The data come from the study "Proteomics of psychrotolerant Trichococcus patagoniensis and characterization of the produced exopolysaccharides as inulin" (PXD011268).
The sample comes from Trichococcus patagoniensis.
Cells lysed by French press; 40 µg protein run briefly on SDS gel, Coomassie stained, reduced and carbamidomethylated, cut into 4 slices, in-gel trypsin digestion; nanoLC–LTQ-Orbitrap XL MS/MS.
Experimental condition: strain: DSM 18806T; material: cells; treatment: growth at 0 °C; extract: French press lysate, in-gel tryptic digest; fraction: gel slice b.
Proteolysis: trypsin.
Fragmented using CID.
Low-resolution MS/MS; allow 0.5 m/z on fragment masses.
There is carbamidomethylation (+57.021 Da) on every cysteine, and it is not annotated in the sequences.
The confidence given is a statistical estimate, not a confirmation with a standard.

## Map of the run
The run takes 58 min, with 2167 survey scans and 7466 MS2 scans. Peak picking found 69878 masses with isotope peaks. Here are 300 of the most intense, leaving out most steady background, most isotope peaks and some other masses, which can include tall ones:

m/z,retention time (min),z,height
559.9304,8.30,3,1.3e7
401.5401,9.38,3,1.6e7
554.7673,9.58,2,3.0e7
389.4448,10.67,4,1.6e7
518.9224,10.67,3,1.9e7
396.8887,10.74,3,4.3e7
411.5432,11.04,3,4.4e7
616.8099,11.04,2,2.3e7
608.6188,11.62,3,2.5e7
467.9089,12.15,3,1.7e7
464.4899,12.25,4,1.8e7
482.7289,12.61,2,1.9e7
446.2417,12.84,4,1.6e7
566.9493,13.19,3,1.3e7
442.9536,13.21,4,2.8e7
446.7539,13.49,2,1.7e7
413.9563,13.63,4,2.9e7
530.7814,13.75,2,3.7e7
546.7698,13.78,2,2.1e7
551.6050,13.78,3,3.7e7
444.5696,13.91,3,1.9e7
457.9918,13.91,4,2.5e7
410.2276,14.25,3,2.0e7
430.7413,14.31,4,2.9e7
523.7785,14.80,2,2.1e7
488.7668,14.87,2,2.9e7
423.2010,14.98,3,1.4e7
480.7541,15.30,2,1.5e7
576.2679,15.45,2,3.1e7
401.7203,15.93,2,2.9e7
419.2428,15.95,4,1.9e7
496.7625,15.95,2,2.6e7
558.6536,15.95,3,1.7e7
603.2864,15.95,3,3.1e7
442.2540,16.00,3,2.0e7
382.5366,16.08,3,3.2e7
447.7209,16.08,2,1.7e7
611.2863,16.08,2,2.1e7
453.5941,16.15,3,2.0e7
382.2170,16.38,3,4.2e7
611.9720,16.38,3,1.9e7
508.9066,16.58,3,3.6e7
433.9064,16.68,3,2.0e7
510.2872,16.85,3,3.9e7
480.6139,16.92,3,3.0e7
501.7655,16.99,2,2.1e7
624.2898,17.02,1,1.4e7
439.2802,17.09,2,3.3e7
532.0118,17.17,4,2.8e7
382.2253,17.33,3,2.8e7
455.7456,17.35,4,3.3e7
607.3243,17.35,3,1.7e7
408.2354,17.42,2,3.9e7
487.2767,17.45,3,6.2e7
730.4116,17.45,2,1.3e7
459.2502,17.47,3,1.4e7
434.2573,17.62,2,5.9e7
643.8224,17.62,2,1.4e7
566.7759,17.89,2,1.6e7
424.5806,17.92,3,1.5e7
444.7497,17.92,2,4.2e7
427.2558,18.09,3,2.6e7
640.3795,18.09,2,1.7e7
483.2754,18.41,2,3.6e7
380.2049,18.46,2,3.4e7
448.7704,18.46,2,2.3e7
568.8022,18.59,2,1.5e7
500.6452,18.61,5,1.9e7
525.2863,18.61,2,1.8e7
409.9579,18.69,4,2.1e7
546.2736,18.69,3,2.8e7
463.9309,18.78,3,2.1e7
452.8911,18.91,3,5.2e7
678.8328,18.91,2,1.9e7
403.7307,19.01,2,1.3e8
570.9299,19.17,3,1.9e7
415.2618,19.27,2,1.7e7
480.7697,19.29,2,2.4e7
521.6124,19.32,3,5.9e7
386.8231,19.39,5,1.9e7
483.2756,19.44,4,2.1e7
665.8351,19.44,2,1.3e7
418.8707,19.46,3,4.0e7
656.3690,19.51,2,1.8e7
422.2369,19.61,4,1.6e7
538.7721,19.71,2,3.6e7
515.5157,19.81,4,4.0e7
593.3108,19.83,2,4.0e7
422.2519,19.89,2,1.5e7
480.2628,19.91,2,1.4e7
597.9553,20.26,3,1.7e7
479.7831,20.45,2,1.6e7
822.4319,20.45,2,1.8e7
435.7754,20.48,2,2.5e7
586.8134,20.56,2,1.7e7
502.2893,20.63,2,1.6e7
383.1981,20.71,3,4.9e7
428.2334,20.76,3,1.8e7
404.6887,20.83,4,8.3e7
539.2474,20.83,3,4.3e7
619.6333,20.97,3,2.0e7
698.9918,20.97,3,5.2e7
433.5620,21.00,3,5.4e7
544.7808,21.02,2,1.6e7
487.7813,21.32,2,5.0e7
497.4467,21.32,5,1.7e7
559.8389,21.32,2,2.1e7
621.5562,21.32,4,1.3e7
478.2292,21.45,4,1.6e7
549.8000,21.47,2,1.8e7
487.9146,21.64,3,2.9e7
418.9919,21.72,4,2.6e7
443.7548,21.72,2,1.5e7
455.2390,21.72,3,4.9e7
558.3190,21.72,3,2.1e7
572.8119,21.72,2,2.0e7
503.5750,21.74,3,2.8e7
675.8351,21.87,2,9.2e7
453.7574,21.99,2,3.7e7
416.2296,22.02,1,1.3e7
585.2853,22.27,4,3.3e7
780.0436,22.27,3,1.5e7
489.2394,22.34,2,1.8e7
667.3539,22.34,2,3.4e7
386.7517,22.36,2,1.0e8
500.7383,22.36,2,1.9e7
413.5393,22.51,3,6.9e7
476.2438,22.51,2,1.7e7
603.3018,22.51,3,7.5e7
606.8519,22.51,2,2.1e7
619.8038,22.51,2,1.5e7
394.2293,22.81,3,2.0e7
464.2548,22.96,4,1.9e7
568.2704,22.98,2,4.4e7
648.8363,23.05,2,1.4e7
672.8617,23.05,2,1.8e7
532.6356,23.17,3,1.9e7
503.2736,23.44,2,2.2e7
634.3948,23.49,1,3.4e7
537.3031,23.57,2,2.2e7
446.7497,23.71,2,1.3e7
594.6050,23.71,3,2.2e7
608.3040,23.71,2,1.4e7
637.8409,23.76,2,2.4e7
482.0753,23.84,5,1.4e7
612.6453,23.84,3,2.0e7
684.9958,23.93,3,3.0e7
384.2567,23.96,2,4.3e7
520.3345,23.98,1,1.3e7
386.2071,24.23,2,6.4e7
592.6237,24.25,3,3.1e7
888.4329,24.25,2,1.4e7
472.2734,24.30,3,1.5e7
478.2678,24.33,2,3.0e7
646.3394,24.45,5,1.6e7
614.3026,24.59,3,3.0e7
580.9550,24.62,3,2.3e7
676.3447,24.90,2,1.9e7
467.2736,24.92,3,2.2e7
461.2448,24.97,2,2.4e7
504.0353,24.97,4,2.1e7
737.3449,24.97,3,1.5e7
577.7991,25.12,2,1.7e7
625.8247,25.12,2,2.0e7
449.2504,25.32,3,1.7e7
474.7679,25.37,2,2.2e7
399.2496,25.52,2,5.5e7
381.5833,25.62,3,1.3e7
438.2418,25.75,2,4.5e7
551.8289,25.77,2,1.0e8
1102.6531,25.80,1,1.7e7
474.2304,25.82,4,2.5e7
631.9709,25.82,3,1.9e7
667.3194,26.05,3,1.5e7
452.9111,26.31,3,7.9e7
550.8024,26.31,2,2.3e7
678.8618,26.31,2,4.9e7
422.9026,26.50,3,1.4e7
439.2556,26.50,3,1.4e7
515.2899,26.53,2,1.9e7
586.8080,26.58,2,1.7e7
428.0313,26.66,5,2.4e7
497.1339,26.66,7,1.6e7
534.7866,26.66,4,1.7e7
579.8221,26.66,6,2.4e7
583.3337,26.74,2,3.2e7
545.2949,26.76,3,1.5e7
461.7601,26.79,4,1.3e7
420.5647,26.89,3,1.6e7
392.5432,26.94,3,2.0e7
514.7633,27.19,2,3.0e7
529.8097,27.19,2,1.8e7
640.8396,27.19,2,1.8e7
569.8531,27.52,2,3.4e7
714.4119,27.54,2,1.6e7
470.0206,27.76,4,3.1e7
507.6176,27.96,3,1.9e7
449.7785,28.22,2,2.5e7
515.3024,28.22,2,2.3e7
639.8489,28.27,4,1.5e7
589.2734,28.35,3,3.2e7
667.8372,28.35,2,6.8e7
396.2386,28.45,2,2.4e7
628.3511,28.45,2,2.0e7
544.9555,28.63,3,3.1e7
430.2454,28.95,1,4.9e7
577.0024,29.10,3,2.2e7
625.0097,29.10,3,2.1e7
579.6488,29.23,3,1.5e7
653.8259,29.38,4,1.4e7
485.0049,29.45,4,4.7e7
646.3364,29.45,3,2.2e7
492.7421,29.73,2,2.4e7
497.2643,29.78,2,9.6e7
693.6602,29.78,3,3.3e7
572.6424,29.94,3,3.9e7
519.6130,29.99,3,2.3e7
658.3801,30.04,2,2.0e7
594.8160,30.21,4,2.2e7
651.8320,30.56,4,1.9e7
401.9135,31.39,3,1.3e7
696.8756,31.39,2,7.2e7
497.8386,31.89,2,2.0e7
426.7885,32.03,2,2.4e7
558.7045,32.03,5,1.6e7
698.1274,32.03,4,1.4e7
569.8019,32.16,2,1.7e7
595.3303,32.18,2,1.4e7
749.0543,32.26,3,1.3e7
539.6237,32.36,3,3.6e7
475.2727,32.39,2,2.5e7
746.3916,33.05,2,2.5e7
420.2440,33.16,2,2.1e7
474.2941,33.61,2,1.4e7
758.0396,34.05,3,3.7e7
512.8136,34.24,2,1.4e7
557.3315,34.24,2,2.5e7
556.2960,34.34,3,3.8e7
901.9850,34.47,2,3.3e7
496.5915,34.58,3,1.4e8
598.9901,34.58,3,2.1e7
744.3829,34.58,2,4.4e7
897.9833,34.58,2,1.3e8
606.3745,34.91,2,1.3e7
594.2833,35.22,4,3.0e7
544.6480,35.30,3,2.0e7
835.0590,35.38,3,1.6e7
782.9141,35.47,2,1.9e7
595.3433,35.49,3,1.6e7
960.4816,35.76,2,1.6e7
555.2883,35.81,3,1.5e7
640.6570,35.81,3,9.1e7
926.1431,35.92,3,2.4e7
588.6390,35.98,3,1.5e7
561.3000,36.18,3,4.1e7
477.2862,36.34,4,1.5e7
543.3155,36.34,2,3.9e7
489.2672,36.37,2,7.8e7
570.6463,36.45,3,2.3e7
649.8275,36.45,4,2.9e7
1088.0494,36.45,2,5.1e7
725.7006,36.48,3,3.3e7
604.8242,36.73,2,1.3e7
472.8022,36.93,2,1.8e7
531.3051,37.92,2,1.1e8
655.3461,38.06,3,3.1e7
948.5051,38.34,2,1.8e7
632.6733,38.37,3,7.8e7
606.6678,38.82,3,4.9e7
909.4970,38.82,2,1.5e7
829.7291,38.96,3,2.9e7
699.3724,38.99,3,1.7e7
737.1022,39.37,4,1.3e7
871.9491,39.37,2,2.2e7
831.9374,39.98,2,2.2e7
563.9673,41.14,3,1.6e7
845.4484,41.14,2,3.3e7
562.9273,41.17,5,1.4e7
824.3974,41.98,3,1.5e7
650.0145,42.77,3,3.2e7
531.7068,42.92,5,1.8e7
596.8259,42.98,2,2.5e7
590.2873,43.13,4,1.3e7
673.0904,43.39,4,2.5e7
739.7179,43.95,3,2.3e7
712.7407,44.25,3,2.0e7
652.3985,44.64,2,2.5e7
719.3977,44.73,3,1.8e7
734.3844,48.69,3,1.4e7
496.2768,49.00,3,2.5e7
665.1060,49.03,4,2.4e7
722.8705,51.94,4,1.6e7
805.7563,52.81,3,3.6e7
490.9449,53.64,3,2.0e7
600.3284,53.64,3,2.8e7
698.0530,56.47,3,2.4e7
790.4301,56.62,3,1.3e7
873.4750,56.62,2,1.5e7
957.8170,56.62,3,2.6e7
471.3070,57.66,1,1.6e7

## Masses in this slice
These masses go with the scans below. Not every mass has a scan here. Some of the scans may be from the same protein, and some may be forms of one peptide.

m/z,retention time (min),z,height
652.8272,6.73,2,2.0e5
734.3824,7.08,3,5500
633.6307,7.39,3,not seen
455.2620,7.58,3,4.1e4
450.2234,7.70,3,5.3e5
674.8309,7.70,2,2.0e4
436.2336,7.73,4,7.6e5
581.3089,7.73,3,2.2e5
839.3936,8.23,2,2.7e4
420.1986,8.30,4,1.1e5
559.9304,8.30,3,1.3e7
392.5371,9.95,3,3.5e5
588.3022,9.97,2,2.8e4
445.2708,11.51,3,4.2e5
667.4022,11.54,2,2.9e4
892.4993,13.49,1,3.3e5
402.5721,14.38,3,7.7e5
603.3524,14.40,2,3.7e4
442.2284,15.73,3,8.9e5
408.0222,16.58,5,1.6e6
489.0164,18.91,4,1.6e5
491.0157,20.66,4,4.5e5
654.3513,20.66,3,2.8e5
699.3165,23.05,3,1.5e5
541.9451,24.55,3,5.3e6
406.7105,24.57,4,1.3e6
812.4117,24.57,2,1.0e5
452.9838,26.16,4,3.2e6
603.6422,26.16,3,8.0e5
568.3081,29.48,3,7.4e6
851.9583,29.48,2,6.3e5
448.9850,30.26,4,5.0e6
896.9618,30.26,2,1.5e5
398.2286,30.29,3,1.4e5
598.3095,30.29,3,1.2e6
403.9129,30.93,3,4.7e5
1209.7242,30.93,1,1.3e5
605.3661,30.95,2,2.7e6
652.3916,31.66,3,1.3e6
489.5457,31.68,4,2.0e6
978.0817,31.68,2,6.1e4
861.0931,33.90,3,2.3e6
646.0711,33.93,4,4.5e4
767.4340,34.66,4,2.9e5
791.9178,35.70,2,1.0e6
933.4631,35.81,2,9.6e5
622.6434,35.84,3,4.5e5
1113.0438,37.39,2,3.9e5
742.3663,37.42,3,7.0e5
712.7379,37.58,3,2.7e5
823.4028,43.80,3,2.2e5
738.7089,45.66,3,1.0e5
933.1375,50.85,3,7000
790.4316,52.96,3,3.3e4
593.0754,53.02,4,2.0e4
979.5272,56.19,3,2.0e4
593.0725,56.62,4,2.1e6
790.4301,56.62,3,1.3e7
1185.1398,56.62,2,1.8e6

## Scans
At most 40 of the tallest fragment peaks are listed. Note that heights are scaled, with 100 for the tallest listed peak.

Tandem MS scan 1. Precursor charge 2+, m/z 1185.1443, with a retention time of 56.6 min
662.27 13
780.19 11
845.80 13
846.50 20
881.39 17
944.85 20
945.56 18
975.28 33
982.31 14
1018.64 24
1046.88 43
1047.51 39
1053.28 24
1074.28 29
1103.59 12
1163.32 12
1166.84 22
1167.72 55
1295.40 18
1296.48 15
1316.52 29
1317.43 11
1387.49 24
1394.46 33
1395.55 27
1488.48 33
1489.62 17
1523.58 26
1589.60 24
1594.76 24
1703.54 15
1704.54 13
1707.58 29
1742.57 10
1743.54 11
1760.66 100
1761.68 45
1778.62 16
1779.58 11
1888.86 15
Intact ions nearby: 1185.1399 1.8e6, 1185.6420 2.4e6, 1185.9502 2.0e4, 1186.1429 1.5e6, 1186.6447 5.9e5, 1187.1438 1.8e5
Ranking:
1. YLGFKGNTTAELVEALATEITK - 0.99
Labelled peaks: 662.27 -> y6, 780.19 -> b7, 944.85 -> y18^2, 975.28 -> y9, 982.31 -> b9, 1018.64 -> y19^2, 1046.88 -> y20^2, 1053.28 -> b10, 1074.28 -> y10, 1103.59 -> y21^2, 1295.40 -> b12, 1296.48 -> b12 13C, 1316.52 -> y12, 1317.43 -> y12 13C, 1387.49 -> y13, 1394.46 -> b13, 1395.55 -> b13 13C, 1488.48 -> y14, 1489.62 -> y14 13C, 1523.58 -> b14, 1589.60 -> y15, 1703.54 -> y16, 1704.54 -> y16 13C, 1707.58 -> b16, 1760.66 -> y17, 1761.68 -> y17 13C, 1778.62 -> b17, 1779.58 -> b17 13C, 1888.86 -> y18

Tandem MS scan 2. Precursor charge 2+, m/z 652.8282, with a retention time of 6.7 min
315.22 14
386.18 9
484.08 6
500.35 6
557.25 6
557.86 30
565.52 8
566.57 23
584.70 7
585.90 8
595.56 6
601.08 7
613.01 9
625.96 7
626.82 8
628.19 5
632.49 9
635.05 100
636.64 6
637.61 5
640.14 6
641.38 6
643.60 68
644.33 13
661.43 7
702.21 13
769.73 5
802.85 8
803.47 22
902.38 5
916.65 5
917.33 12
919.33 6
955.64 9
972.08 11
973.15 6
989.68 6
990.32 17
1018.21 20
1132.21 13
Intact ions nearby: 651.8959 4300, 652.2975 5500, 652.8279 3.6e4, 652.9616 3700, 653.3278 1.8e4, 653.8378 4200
Ranking:
1. TANTNTTTNAPAK - 0.99
Labelled peaks: 315.22 -> y3, 386.18 -> y4, 484.08 -> b5-H2O, 500.35 -> y5, 557.86 -> y11-H2O^2, 566.57 -> y11^2, 601.08 -> y6, 643.60 -> p-H2O^2, 702.21 -> y7, 803.47 -> y8, 902.38 -> b9-NH3, 917.33 -> y9, 919.33 -> b9, 990.32 -> b10, 1018.21 -> y10, 1132.21 -> y11

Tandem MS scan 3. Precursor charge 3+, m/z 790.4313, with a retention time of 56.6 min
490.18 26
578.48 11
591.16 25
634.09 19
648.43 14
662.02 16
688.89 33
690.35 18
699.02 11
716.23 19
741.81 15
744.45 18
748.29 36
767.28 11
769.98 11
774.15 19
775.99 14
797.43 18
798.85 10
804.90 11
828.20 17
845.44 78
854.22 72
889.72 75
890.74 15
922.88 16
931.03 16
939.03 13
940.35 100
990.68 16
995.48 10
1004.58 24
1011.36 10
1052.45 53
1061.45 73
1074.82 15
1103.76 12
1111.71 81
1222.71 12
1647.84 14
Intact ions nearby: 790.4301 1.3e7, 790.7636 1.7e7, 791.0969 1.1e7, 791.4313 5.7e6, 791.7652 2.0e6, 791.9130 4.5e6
Ranking:
1. YLGFKGNTTAELVEALATEITK - 0.90
Labelled peaks: 490.18 -> y4, 591.16 -> y5, 648.43 -> b12^2, 662.02 -> y6, 688.89 -> b13-H2O^2, 845.44 -> b16-H2O^2, 854.22 -> b16^2, 889.72 -> b17^2, 940.35 -> b18^2, 1052.45 -> b20-H2O^2, 1061.45 -> b20^2, 1103.76 -> y21^2, 1111.71 -> b21^2

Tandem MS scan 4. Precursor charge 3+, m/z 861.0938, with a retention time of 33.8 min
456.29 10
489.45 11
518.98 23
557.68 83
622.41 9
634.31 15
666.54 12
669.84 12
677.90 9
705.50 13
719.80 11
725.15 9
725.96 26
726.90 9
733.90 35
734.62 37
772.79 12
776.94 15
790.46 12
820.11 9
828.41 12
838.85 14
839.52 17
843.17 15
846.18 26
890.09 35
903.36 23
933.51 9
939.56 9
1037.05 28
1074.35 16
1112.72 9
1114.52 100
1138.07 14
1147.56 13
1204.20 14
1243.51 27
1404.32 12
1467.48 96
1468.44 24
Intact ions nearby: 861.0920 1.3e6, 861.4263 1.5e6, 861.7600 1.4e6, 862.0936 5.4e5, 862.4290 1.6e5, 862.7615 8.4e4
Ranking:
1. NNKVSYAIFSDVEPNPTTDTVNR - 0.99
Labelled peaks: 456.29 -> b4, 518.98 -> b9^2, 557.68 -> y10^2, 622.41 -> y11^2, 669.84 -> b12^2, 734.62 -> b13^2, 772.79 -> y14^2, 846.18 -> y15^2, 890.09 -> b8, 903.36 -> y8, 1112.72 -> y20^2, 1114.52 -> y10, 1138.07 -> b21-H2O^2, 1204.20 -> b22^2, 1243.51 -> y11, 1467.48 -> b13, 1468.44 -> b13 13C

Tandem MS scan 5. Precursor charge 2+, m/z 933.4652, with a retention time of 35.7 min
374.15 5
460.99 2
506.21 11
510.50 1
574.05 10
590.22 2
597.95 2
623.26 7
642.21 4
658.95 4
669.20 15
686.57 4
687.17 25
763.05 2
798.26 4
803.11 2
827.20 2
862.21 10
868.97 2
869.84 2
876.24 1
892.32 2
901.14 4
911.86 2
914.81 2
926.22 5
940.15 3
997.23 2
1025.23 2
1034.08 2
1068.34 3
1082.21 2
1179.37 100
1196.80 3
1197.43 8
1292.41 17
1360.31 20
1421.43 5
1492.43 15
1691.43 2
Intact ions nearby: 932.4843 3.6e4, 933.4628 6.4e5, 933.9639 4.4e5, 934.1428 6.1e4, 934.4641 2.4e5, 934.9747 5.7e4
Ranking:
1. M[Oxidation]LIAELPGVGAEYPM[Oxidation]SR - 0.99
Labelled peaks: 374.15 -> b3, 506.21 -> y4, 574.05 -> b5, 669.20 -> y5 or b6-H2O, 687.17 -> b6, 798.26 -> y6, 868.97 -> y7, 926.22 -> y8, 940.15 -> b9, 997.23 -> b10, 1025.23 -> y9, 1068.34 -> b11, 1082.21 -> y10, 1179.37 -> y11, 1197.43 -> b12, 1292.41 -> y12, 1360.31 -> b13, 1421.43 -> y13, 1492.43 -> y14

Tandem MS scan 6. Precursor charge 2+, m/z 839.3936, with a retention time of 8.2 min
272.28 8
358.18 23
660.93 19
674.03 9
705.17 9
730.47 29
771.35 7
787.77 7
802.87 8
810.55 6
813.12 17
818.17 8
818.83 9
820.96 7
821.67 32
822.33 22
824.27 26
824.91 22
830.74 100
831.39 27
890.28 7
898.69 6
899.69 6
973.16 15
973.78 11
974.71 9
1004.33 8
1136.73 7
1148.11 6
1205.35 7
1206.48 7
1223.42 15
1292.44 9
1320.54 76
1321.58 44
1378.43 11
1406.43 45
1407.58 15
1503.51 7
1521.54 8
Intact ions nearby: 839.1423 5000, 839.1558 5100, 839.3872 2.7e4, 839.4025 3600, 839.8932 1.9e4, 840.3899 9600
Ranking:
1. SNRPSYGQNSGGSNPR - 0.99
Labelled peaks: 272.28 -> y2, 358.18 -> b3, 660.93 -> y13^2, 674.03 -> y7, 705.17 -> b6, 771.35 -> y8-NH3, 830.74 -> p-H2O^2, 890.28 -> b8, 973.16 -> y10, 1004.33 -> b9, 1223.42 -> y12, 1292.44 -> b13, 1320.54 -> y13, 1321.58 -> y13 13C, 1378.43 -> a14, 1406.43 -> b14, 1407.58 -> b14 13C, 1503.51 -> b15

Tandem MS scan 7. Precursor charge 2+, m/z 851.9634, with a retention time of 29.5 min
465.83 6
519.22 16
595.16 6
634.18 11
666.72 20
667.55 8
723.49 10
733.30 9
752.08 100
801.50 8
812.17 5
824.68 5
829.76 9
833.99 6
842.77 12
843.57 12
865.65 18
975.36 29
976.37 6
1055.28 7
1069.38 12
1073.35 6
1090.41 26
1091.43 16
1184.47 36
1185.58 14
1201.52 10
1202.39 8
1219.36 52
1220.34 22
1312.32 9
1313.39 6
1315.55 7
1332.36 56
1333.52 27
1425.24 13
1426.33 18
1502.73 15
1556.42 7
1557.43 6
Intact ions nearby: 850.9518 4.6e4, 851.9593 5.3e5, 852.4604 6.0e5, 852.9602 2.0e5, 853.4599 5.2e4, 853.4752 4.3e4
Ranking:
1. TVGIIEDNKVDQIMK - 0.99
Labelled peaks: 519.22 -> y4, 595.16 -> b6-H2O, 634.18 -> y5, 666.72 -> y11^2, 723.49 -> y12^2, 733.30 -> y6, 752.08 -> y13^2, 801.50 -> y14^2, 842.77 -> p-H2O^2, 975.36 -> y8, 976.37 -> y8 13C, 1069.38 -> b10, 1073.35 -> y9-NH3, 1090.41 -> y9, 1091.43 -> y9 13C, 1184.47 -> b11, 1185.58 -> b11 13C, 1201.52 -> y10-H2O, 1202.39 -> y10-H2O 13C, 1219.36 -> y10, 1220.34 -> y10 13C, 1312.32 -> b12, 1313.39 -> b12 13C, 1315.55 -> y11-NH3, 1332.36 -> y11, 1333.52 -> y11 13C, 1502.73 -> y13, 1556.42 -> b14, 1557.43 -> b14 13C

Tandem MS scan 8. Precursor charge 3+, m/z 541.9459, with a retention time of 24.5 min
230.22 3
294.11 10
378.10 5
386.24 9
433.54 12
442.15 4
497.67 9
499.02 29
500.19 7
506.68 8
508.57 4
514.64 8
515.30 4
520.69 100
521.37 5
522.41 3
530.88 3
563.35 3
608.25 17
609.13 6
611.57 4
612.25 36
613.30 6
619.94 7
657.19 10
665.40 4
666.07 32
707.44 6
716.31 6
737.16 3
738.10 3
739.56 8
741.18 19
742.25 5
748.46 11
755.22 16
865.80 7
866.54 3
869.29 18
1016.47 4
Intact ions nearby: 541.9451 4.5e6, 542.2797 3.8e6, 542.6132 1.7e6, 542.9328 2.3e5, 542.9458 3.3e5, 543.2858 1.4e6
Ranking:
1. RNDLIEQFGKEM[Oxidation]K - 0.99
Labelled peaks: 294.11 -> y2, 378.10 -> y6^2, 386.24 -> b3, 433.54 -> y7-H2O^2 or y7-NH3^2, 442.15 -> y7^2, 497.67 -> y8-H2O^2, 499.02 -> b4, 500.19 -> b4 13C, 506.68 -> y8^2, 508.57 -> b8^2, 563.35 -> y9^2, 608.25 -> y5, 609.13 -> y5 13C, 612.25 -> b5, 613.30 -> b5 13C, 619.94 -> y10^2, 657.19 -> b11-NH3^2 or b11-H2O^2, 666.07 -> b11^2, 739.56 -> b12^2, 741.18 -> b6, 742.25 -> b6 13C, 755.22 -> y6, 869.29 -> b7, 1016.47 -> b8

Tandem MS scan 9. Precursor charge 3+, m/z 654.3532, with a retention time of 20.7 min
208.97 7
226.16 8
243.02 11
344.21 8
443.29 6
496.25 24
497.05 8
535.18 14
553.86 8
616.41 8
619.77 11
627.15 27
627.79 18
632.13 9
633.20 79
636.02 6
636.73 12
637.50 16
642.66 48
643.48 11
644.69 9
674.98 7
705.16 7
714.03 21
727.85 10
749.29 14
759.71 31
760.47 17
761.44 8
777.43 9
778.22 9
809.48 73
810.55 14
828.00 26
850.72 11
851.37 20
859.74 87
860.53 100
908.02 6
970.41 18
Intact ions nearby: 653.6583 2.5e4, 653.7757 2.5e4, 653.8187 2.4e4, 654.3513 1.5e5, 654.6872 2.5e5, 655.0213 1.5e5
Ranking:
1. NKTVGIIEDNKVDQIM[Oxidation]K - 0.99
Labelled peaks: 226.16 -> b2-NH3, 243.02 -> b2, 344.21 -> b3, 443.29 -> b4, 496.25 -> y8^2, 535.18 -> y4, 553.86 -> y9^2, 616.41 -> y16^3, 632.13 -> y5-H2O, 633.20 -> y5-NH3, 674.98 -> y11^2, 714.03 -> b13^2, 749.29 -> y6, 759.71 -> y13^2, 778.22 -> b14^2, 809.48 -> y14^2, 859.74 -> y15^2, 908.02 -> b16^2, 970.41 -> b9

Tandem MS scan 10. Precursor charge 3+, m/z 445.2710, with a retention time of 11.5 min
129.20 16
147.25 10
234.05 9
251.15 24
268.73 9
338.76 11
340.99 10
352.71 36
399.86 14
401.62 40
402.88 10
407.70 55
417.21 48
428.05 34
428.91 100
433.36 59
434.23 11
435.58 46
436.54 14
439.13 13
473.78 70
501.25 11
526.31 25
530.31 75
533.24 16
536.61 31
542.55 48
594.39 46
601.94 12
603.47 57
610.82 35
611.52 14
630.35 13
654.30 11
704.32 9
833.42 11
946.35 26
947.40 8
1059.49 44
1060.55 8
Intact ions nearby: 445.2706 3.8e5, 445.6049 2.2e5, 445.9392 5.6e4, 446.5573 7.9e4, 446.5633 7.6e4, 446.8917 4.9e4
Ranking:
1. LHREPAEIIKK - 0.99
Labelled peaks: 129.20 -> y1-H2O or y2-H2O^2, 147.25 -> y1, 251.15 -> b2, 268.73 -> b4^2, 352.71 -> b6^2, 399.86 -> y7^2, 407.70 -> y10^3, 417.21 -> b7^2, 473.78 -> b8^2, 501.25 -> y4, 530.31 -> b9^2, 542.55 -> y9^2, 594.39 -> b10^2, 601.94 -> y10-H2O^2, 610.82 -> y10^2, 630.35 -> y5, 704.32 -> b6, 833.42 -> b7, 946.35 -> b8, 947.40 -> b8 13C, 1059.49 -> b9, 1060.55 -> b9 13C

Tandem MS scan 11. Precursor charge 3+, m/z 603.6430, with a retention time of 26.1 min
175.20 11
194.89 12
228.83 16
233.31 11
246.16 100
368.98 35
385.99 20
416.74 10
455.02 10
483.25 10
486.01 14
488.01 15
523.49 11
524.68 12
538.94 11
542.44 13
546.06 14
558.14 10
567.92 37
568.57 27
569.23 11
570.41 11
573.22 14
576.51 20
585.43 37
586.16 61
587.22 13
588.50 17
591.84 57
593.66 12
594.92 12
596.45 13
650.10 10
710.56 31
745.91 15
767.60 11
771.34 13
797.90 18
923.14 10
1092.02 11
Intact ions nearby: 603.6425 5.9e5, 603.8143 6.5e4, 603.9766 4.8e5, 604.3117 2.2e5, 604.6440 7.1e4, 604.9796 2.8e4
Ranking:
1. QM[Oxidation]LDLGGLGHSASLHTR - 0.99
Labelled peaks: 175.20 -> y1, 455.02 -> y8^2, 483.25 -> y9^2, 567.92 -> y11^2, 710.56 -> y14^2, 767.60 -> y15^2 or b15^2, 771.34 -> y7

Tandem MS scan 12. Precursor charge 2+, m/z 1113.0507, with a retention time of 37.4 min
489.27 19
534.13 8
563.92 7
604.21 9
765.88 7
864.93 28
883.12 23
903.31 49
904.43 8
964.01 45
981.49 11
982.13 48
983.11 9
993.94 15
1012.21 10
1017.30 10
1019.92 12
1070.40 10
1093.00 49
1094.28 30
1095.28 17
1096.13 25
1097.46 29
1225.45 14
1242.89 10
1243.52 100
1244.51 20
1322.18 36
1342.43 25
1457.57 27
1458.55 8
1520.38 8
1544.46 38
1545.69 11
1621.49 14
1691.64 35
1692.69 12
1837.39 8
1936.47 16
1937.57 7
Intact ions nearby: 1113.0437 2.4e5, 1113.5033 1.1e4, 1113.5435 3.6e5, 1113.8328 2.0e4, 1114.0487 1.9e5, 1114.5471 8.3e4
Compared with scan 4, the neutral mass is about 356.17 Da lighter. Recurring here: scan 4's y8 and y11. Moved by the same mass: that scan's b8 to 534.13 (b5 here).
Ranking:
1. VSYAIFSDVEPNPTTDTVNR - 0.99
Labelled peaks: 489.27 -> y4, 534.13 -> b5, 604.21 -> y5, 883.12 -> b8, 903.31 -> y8, 904.43 -> y8 13C, 982.13 -> b9, 983.11 -> b9 13C, 1017.30 -> y9, 1019.92 -> y18^2, 1225.45 -> y11-H2O, 1243.52 -> y11, 1244.51 -> y11 13C, 1322.18 -> b12, 1342.43 -> y12, 1457.57 -> y13, 1458.55 -> y13 13C, 1520.38 -> b14, 1544.46 -> y14, 1621.49 -> b15, 1691.64 -> y15, 1692.69 -> y15 13C, 1837.39 -> b17, 1936.47 -> b18, 1937.57 -> b18 13C

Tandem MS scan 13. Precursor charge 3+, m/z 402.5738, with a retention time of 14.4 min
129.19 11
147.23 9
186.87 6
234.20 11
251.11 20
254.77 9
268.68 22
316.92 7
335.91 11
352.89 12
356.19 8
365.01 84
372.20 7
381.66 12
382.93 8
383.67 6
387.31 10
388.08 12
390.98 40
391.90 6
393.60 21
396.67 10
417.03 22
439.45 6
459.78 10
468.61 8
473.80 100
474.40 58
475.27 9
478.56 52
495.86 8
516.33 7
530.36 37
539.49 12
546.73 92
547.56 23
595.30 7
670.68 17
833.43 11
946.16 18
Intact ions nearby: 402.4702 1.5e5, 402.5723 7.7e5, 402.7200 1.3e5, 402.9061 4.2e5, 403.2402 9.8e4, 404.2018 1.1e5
Relative to scan 10, the neutral mass is about 128.09 Da lighter. The peaks in common include scan 10's b2, b4^2, b6^2, b7, b7^2, b8^2, b9^2 and y1. Shifted by that mass, divided by the ion's charge: scan 10's y7^2 to 335.91 (y6^2 here), y9^2 to 478.56 (y8^2 here), y10^2 to 546.73 (y9^2 here), y10^3 to 365.01 (y9^3 here).
Ranking:
1. LHREPAEIIK - 0.99
Labelled peaks: 129.19 -> y1-H2O, 147.23 -> y1, 251.11 -> b2, 268.68 -> b4^2, 335.91 -> y6^2, 352.89 -> b6^2, 356.19 -> y3-NH3, 365.01 -> y9^3, 396.67 -> p-H2O^3, 417.03 -> b7^2, 473.80 -> b8^2, 478.56 -> y8^2, 530.36 -> b9^2, 546.73 -> y9^2, 833.43 -> b7

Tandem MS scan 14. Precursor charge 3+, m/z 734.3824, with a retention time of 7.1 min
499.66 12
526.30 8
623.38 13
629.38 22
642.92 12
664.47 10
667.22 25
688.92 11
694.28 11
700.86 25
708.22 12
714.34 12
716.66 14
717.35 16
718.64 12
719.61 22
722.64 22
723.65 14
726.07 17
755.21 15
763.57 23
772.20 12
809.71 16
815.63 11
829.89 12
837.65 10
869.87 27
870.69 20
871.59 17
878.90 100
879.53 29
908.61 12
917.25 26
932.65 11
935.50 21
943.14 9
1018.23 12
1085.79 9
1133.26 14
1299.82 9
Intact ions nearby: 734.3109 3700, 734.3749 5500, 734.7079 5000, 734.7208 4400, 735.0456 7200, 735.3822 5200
Ranking:
1. SNDKPVQKTANTNTTTNAPAK - 0.90
Labelled peaks: 526.30 -> b10-H2O^2, 642.92 -> b12^2, 717.35 -> y14^2, 878.90 -> y17^2, 908.61 -> b17^2, 943.14 -> y18^2

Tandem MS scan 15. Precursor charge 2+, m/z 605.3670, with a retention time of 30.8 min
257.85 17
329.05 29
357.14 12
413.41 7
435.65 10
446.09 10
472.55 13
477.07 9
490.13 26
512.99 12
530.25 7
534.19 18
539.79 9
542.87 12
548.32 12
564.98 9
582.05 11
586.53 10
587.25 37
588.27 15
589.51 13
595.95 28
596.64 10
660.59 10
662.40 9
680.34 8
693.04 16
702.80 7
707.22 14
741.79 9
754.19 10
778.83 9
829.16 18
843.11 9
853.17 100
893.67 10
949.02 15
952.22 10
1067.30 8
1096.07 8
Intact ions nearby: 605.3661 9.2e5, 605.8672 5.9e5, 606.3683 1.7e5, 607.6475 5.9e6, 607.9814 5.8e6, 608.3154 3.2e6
Ranking:
1. AADVPIIVAVNK - 0.90
Labelled peaks: 257.85 -> b3, 329.05 -> a4, 357.14 -> b4, 512.99 -> y5-NH3, 530.25 -> y5, 534.19 -> y10^2, 595.95 -> p-H2O^2, 680.34 -> b7, 853.17 -> y8, 952.22 -> y9, 1067.30 -> y10

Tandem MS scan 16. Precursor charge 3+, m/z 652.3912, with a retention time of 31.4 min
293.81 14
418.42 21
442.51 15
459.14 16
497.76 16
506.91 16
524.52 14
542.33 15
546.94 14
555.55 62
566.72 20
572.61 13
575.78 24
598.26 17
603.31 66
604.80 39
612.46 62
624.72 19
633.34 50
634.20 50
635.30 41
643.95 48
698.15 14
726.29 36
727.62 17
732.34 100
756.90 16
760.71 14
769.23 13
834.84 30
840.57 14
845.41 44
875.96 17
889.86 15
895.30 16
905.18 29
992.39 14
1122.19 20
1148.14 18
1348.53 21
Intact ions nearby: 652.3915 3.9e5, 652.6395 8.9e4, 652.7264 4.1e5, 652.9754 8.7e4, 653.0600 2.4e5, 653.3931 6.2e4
Ranking:
1. LDKSKGPIATVLVQSGTLK - 0.90
Labelled peaks: 497.76 -> b10-NH3^2 or b10-H2O^2, 546.94 -> b11-H2O^2, 555.55 -> b11^2, 612.46 -> b12^2, 633.34 -> y6, 726.29 -> b7 or b14^2, 732.34 -> y7, 756.90 -> y15^2, 769.23 -> b15^2, 845.41 -> y8, 905.18 -> b18^2

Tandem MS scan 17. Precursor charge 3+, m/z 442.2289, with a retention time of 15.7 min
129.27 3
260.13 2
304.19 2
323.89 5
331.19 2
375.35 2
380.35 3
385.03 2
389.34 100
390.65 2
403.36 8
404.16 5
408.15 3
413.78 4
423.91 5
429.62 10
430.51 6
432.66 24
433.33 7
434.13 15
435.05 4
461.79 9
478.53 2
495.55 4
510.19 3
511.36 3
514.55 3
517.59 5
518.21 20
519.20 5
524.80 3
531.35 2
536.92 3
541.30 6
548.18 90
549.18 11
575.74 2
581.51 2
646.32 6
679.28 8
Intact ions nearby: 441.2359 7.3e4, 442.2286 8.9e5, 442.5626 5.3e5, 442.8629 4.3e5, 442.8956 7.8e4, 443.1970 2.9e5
Ranking:
1. YLRDMKDVER - 0.99
Labelled peaks: 304.19 -> y2, 389.34 -> y6^2, 433.33 -> b3, 461.79 -> b7^2, 511.36 -> b8^2, 518.21 -> y4, 519.20 -> y4 13C, 524.80 -> y8^2, 548.18 -> b4, 549.18 -> b4 13C, 575.74 -> b9^2, 646.32 -> y5, 679.28 -> b5

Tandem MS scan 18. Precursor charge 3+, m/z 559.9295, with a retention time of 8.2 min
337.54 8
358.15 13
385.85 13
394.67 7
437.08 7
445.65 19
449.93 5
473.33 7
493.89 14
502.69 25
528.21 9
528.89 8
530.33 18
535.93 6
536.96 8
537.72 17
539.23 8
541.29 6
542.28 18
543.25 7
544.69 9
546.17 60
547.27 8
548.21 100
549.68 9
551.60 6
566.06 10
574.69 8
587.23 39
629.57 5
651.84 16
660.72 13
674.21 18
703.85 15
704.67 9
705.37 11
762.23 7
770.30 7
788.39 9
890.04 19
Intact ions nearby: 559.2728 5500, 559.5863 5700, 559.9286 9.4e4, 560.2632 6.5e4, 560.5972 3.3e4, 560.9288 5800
The same neutral mass as scan 6, in a different charge state and at about the same time. The peaks in common include scan 6's b3, b6, y7 and y13^2.
Ranking:
1. SNRPSYGQNSGGSNPR - 0.99
Labelled peaks: 358.15 -> b3, 394.67 -> y8^2, 445.65 -> b8^2, 473.33 -> y4, 493.89 -> b9-H2O^2, 502.69 -> b9^2, 530.33 -> y5, 542.28 -> b5, 543.25 -> b5 13C, 546.17 -> b10^2, 574.69 -> b11^2, 587.23 -> y6, 660.72 -> y13^2, 674.21 -> y7, 703.85 -> b14^2, 705.37 -> b6, 762.23 -> b7, 770.30 -> y8-H2O, 788.39 -> y8

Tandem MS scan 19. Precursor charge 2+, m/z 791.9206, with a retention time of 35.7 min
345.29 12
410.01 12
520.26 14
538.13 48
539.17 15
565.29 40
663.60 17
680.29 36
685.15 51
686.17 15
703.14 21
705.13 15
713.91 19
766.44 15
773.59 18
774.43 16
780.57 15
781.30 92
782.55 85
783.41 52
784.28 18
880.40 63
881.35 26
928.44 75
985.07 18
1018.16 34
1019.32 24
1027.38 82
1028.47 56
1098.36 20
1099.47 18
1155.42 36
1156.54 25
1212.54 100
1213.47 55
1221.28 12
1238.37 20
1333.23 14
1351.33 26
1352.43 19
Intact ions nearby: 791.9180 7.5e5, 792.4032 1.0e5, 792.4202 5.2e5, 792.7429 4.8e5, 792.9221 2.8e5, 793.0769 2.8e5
Ranking:
1. VGTIGGAFVTDGYIGR - 0.99
Labelled peaks: 345.29 -> y3, 410.01 -> b5-H2O, 538.13 -> b7-H2O, 539.17 -> b7-H2O 13C, 565.29 -> y5, 663.60 -> y13^2, 680.29 -> y6, 685.15 -> b8-H2O, 686.17 -> b8-H2O 13C, 703.14 -> b8, 713.91 -> y14^2, 781.30 -> y7, 880.40 -> y8, 881.35 -> y8 13C, 1018.16 -> b11, 1019.32 -> b11 13C, 1027.38 -> y9, 1028.47 -> y9 13C, 1098.36 -> y10, 1155.42 -> y11, 1156.54 -> y11 13C, 1212.54 -> y12, 1213.47 -> y12 13C, 1238.37 -> b13, 1351.33 -> b14, 1352.43 -> b14 13C

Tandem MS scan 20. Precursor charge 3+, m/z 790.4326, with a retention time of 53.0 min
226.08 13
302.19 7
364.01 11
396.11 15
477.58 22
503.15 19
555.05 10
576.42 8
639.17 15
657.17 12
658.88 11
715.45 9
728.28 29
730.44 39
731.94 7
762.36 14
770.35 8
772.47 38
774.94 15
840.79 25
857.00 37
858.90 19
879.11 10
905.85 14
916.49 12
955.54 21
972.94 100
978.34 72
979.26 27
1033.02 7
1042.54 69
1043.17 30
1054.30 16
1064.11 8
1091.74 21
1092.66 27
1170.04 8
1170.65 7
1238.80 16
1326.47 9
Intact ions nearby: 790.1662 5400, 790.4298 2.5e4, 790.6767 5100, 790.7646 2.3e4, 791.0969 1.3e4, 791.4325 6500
Ranking:
1. ADVQGSVEALAASLQKIEVEGVR - 0.90
Labelled peaks: 396.11 -> b4-H2O, 639.17 -> b7-H2O, 657.17 -> b14^2 or b7, 857.00 -> y16^2, 905.85 -> b18^2, 955.54 -> b19^2, 978.34 -> y19^2, 1042.54 -> y20^2, 1170.65 -> y10

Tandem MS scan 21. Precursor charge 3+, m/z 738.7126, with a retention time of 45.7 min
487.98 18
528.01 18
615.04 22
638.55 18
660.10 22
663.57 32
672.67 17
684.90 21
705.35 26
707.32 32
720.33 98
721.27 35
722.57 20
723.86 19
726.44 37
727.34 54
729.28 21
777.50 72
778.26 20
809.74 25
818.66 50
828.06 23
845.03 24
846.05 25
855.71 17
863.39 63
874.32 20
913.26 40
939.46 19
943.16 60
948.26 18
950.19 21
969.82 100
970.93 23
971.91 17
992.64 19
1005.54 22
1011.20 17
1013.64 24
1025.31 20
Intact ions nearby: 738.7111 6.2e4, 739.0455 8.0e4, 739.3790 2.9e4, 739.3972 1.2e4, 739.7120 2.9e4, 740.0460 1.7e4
Ranking:
1. EAEPWNDKGVEAEVTAVLTR - 0.90
Labelled peaks: 663.57 -> b12^2, 727.34 -> b6, 913.26 -> b17^2, 943.16 -> y17^2, 969.82 -> b18^2

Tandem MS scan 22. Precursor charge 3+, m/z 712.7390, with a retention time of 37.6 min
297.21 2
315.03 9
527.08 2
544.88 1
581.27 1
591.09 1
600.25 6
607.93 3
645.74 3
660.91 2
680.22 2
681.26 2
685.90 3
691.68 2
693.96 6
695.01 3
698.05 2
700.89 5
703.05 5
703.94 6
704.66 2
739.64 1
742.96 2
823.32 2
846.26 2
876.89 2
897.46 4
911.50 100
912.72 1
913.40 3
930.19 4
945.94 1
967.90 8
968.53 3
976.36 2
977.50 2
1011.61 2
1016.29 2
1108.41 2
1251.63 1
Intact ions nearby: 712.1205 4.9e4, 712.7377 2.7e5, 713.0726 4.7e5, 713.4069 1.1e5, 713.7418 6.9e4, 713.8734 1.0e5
Ranking: unidentified

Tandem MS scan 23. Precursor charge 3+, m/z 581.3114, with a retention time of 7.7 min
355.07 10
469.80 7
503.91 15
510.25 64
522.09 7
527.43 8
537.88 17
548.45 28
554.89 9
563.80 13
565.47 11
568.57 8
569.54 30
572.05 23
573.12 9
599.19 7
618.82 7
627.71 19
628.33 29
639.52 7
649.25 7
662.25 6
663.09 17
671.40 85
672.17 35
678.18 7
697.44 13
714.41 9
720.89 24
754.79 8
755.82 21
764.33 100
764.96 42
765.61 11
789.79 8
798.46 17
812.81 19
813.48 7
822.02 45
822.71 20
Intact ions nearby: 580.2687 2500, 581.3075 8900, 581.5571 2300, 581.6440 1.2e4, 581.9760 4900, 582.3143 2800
Ranking:
1. VDSVSPNKSNDKPVQK - 0.99
Labelled peaks: 510.25 -> y14^3, 548.45 -> y15^3, 599.19 -> y5, 618.82 -> y11-H2O^2, 671.40 -> y12^2, 697.44 -> y6-NH3, 714.41 -> y6, 720.89 -> y13^2, 764.33 -> y14^2, 798.46 -> b15^2, 822.02 -> y15^2

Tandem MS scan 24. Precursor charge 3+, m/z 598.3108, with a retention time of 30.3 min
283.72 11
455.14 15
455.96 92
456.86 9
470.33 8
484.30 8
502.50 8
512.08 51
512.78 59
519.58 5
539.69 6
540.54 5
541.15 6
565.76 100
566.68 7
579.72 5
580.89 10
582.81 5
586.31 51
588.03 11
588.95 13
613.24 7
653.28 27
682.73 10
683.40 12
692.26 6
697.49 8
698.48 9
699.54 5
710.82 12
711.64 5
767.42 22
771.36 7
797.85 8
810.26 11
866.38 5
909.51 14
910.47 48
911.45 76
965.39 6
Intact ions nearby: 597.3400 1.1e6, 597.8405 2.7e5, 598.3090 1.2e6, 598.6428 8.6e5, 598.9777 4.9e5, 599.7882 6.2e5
Compared with scan 11, this peptide measures about 16.00 Da lighter. The peaks in common include that scan's y7, y8^2 and y14^2.
Ranking:
1. QMLDLGGLGHSASLHTR - 0.99
Labelled peaks: 455.14 -> y8^2, 470.33 -> b4-H2O, 512.08 -> b10^2 or y15^3, 539.69 -> y10^2, 588.03 -> y12-H2O^2, 613.24 -> y5, 653.28 -> y13^2, 710.82 -> y14^2, 767.42 -> y15^2, 771.36 -> y7, 810.26 -> b16^2, 965.39 -> y9

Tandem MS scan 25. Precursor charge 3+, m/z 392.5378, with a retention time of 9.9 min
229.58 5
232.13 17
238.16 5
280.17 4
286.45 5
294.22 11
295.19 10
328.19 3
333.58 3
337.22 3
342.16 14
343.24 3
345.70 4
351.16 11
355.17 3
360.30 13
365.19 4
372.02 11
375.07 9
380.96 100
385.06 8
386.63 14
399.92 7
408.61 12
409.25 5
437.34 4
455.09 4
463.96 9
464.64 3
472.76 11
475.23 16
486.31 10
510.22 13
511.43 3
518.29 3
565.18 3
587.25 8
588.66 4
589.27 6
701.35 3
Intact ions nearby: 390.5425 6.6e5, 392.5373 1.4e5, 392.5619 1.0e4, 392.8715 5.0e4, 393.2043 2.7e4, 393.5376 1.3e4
Ranking:
1. VRVMTNDQGR - 0.99
Labelled peaks: 232.13 -> y2, 294.22 -> b5^2, 342.16 -> y3-H2O or b6-H2O^2, 345.70 -> y6^2, 351.16 -> b6^2, 355.17 -> b3, 360.30 -> y3, 386.63 -> p-H2O^3, 408.61 -> b7^2, 463.96 -> b8-H2O^2, 472.76 -> b8^2, 475.23 -> y4, 486.31 -> b4, 587.25 -> b5, 589.27 -> y5, 701.35 -> b6

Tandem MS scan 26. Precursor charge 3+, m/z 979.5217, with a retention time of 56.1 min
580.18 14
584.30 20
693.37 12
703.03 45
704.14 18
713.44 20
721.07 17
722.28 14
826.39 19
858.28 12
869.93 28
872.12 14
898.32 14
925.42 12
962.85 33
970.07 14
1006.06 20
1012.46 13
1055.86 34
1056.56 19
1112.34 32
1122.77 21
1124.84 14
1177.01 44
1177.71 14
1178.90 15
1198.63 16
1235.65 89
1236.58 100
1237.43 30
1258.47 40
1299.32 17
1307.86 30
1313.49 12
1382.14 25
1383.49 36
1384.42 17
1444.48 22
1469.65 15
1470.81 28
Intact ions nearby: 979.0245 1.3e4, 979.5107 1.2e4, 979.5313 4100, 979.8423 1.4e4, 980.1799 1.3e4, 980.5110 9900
Ranking:
1. AKVPAILPAATGDSVTMDGESVLEYVFR - 0.90
Labelled peaks: 580.18 -> b6, 584.30 -> y4, 693.37 -> b7, 713.44 -> y5, 826.39 -> y6, 869.93 -> b18^2, 898.32 -> b19^2, 925.42 -> y7, 962.85 -> b20^2, 1012.46 -> y8, 1055.86 -> b22^2, 1112.34 -> b23^2, 1122.77 -> y21^2, 1177.01 -> b24^2, 1178.90 -> y22^2, 1198.63 -> y10, 1235.65 -> y23^2, 1258.47 -> b25^2, 1299.32 -> b26-H2O^2, 1313.49 -> y11, 1382.14 -> b27^2, 1444.48 -> y12

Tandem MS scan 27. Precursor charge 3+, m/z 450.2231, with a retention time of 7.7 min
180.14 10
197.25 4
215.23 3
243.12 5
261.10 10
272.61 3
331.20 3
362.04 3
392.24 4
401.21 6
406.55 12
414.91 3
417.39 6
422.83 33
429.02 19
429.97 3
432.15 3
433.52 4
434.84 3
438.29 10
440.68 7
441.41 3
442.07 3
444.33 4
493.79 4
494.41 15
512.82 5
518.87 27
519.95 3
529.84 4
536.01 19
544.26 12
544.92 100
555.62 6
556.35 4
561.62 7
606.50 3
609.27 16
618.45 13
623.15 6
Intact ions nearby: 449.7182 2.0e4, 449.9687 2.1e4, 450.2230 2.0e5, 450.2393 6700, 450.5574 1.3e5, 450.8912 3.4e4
Ranking:
1. LM[Oxidation]TGEEKPQSGR - 0.90
Labelled peaks: 243.12 -> b2-H2O, 261.10 -> b2, 362.04 -> b3, 494.41 -> y9^2, 536.01 -> y10-H2O^2, 544.26 -> y5, 544.92 -> y10^2, 609.27 -> y11-H2O^2, 618.45 -> y11^2

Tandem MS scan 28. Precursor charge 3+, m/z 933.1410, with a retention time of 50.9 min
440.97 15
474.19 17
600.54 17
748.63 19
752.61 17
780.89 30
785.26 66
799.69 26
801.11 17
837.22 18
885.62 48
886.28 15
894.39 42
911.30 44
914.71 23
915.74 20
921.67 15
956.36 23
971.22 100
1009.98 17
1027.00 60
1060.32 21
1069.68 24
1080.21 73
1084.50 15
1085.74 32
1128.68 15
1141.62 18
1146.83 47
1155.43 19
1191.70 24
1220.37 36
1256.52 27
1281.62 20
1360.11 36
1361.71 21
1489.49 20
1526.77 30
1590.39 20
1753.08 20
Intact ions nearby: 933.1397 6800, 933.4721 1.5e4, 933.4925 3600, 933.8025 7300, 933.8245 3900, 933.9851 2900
Ranking:
1. TLAENLENAAPLAEGQDVIM[Oxidation]TLENPK - 0.90
Labelled peaks: 780.89 -> y14^2, 837.22 -> y15^2, 885.62 -> y16^2, 921.67 -> y17^2, 956.36 -> b9, 1060.32 -> y9, 1069.68 -> y20-H2O^2, 1146.83 -> b22-H2O^2, 1220.37 -> b23^2, 1256.52 -> y23^2, 1489.49 -> y13

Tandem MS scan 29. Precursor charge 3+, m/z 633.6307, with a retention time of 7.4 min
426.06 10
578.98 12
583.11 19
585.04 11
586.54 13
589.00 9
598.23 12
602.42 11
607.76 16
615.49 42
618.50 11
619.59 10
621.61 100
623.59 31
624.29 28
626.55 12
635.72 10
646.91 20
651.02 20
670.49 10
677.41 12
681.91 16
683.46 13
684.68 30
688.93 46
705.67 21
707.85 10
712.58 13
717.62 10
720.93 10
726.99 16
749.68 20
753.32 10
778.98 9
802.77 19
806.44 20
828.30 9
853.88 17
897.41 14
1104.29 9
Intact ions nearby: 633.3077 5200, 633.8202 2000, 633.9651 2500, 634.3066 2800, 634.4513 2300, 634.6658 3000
Ranking: unknown

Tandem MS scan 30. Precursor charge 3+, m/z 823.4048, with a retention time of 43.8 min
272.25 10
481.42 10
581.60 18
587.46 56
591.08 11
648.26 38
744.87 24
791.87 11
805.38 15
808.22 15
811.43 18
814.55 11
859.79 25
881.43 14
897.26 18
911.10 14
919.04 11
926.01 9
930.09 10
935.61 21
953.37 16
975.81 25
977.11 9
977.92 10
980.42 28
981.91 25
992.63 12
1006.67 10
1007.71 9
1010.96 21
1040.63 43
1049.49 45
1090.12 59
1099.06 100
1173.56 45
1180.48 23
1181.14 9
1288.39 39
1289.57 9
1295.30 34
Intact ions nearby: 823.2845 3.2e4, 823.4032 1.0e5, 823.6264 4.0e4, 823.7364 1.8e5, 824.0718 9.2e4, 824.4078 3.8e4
Ranking:
1. SNDRGFGFVTVDPNESDLFVPR - 0.90
Labelled peaks: 272.25 -> y2, 587.46 -> y10^2, 591.08 -> b11^2, 648.26 -> b12^2, 744.87 -> y13^2 or b14-H2O^2, 881.43 -> b8, 975.81 -> b18^2, 980.42 -> b9, 1040.63 -> b19-H2O^2, 1049.49 -> b19^2, 1090.12 -> b20-H2O^2, 1099.06 -> b20^2, 1173.56 -> y10, 1180.48 -> b11, 1288.39 -> y11, 1289.57 -> y11 13C, 1295.30 -> b12

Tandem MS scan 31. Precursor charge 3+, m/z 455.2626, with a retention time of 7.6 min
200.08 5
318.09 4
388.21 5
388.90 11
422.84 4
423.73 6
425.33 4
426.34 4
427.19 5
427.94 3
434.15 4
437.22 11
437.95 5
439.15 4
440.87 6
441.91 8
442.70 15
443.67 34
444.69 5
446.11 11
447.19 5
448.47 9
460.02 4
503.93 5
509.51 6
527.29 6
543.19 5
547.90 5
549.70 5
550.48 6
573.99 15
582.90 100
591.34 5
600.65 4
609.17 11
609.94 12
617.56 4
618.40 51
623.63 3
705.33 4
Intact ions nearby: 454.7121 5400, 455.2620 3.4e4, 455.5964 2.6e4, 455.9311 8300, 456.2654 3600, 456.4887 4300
Ranking:
1. KAPATGIHKPTDK - 0.99
Labelled peaks: 200.08 -> b2, 388.90 -> b8^2, 443.67 -> b9-H2O^2, 448.47 -> y8^2, 573.99 -> y11-H2O^2, 582.90 -> y11^2, 609.17 -> b12^2 or y12-H2O^2, 618.40 -> y12^2

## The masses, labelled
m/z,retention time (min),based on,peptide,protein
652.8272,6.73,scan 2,TANTNTTTNAPAK,infB
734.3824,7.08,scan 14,SNDKPVQKTANTNTTTNAPAK,infB
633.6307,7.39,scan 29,not assigned,-
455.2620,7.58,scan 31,KAPATGIHKPTDK,infB
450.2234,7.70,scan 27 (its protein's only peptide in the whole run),LM[Oxidation]TGEEKPQSGR,Energy-coupling factor transport system ATP-binding protein (A0A2T5IMR6) (rests on one peptide)
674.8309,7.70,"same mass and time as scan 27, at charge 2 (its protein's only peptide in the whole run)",LM[Oxidation]TGEEKPQSGR,Energy-coupling factor transport system ATP-binding protein (A0A2T5IMR6) (rests on one peptide)
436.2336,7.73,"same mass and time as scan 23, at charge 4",VDSVSPNKSNDKPVQK,infB
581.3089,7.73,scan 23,VDSVSPNKSNDKPVQK,infB
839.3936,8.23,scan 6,SNRPSYGQNSGGSNPR,infB
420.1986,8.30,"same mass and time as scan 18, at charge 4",SNRPSYGQNSGGSNPR,infB
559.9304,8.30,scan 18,SNRPSYGQNSGGSNPR,infB
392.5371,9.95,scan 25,VRVMTNDQGR,infB
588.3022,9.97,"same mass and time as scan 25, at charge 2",VRVMTNDQGR,infB
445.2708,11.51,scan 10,LHREPAEIIKK,infB
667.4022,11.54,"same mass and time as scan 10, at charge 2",LHREPAEIIKK,infB
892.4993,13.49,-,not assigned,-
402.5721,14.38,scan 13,LHREPAEIIK,infB
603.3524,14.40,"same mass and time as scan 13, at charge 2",LHREPAEIIK,infB
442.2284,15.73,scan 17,YLRDMKDVER,Aldehyde-alcohol dehydrogenase (A0A2T5I843)
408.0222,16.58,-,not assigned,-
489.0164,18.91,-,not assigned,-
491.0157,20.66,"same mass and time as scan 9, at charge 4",NKTVGIIEDNKVDQIM[Oxidation]K,Aldehyde-alcohol dehydrogenase (A0A2T5I843)
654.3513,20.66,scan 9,NKTVGIIEDNKVDQIM[Oxidation]K,Aldehyde-alcohol dehydrogenase (A0A2T5I843)
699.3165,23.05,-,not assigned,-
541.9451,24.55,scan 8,RNDLIEQFGKEM[Oxidation]K,Aldehyde-alcohol dehydrogenase (A0A2T5I843)
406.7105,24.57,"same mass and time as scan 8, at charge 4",RNDLIEQFGKEM[Oxidation]K,Aldehyde-alcohol dehydrogenase (A0A2T5I843)
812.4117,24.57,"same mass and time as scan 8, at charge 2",RNDLIEQFGKEM[Oxidation]K,Aldehyde-alcohol dehydrogenase (A0A2T5I843)
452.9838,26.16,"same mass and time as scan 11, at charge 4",QM[Oxidation]LDLGGLGHSASLHTR,Aldehyde-alcohol dehydrogenase (A0A2T5I843)
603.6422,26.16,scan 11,QM[Oxidation]LDLGGLGHSASLHTR,Aldehyde-alcohol dehydrogenase (A0A2T5I843)
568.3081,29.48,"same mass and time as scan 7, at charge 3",TVGIIEDNKVDQIMK,Aldehyde-alcohol dehydrogenase (A0A2T5I843)
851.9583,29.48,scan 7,TVGIIEDNKVDQIMK,Aldehyde-alcohol dehydrogenase (A0A2T5I843)
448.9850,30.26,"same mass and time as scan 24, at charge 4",QMLDLGGLGHSASLHTR,Aldehyde-alcohol dehydrogenase (A0A2T5I843)
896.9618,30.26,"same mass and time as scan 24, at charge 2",QMLDLGGLGHSASLHTR,Aldehyde-alcohol dehydrogenase (A0A2T5I843)
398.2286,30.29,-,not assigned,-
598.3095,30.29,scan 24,QMLDLGGLGHSASLHTR,Aldehyde-alcohol dehydrogenase (A0A2T5I843)
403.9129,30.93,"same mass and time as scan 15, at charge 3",AADVPIIVAVNK,infB
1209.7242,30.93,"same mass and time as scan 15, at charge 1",AADVPIIVAVNK,infB
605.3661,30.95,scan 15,AADVPIIVAVNK,infB
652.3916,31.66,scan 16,LDKSKGPIATVLVQSGTLK,infB
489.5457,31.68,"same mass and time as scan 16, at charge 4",LDKSKGPIATVLVQSGTLK,infB
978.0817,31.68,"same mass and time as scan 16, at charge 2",LDKSKGPIATVLVQSGTLK,infB
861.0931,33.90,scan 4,NNKVSYAIFSDVEPNPTTDTVNR,Aldehyde-alcohol dehydrogenase (A0A2T5I843)
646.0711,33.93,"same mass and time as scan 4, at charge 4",NNKVSYAIFSDVEPNPTTDTVNR,Aldehyde-alcohol dehydrogenase (A0A2T5I843)
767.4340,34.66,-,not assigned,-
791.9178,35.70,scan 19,VGTIGGAFVTDGYIGR,infB
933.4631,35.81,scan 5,M[Oxidation]LIAELPGVGAEYPM[Oxidation]SR,Aldehyde-alcohol dehydrogenase (A0A2T5I843)
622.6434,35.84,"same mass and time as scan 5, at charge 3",M[Oxidation]LIAELPGVGAEYPM[Oxidation]SR,Aldehyde-alcohol dehydrogenase (A0A2T5I843)
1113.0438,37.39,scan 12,VSYAIFSDVEPNPTTDTVNR,Aldehyde-alcohol dehydrogenase (A0A2T5I843)
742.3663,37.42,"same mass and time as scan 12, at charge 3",VSYAIFSDVEPNPTTDTVNR,Aldehyde-alcohol dehydrogenase (A0A2T5I843)
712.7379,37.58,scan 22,not assigned,-
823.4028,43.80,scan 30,SNDRGFGFVTVDPNESDLFVPR,rnr
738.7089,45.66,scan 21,EAEPWNDKGVEAEVTAVLTR,rnr
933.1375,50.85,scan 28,TLAENLENAAPLAEGQDVIM[Oxidation]TLENPK,ilvD
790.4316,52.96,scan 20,ADVQGSVEALAASLQKIEVEGVR,infB
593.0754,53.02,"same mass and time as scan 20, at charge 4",ADVQGSVEALAASLQKIEVEGVR,infB
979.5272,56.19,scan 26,AKVPAILPAATGDSVTMDGESVLEYVFR,Amino acid/amide ABC transporter substrate-binding protein (HAAT family) (A0A2T5IMD8)
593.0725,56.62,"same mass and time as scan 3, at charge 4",YLGFKGNTTAELVEALATEITK,Aldehyde-alcohol dehydrogenase (A0A2T5I843)
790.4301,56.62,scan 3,YLGFKGNTTAELVEALATEITK,Aldehyde-alcohol dehydrogenase (A0A2T5I843)
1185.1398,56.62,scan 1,YLGFKGNTTAELVEALATEITK,Aldehyde-alcohol dehydrogenase (A0A2T5I843)

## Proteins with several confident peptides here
- Scans 1, 3, 4, 5, 7, 8, 9, 11, 12, 17 and 24: 9 peptides of Aldehyde-alcohol dehydrogenase (C8U37_1337, A0A2T5I843). These scans cover residues 95-111, 332-348, 372-401, 479-488, 514-536 and 786-807 of its 867 residues.
- Scans 2, 6, 10, 13, 14, 15, 16, 18, 19, 20, 23, 25 and 31: 12 peptides of Translation initiation factor IF-2 (infB, A0A2T5IKA0). These scans cover residues 79-91, 151-195, 253-263, 418-429, 504-522, 536-545, 625-647 and 739-754 of its 817 residues.
- Scans 21 and 30: 2 peptides of Ribonuclease R (rnr, A0A2T5IN73). These scans cover residues 79-100 and 119-138 of its 788 residues.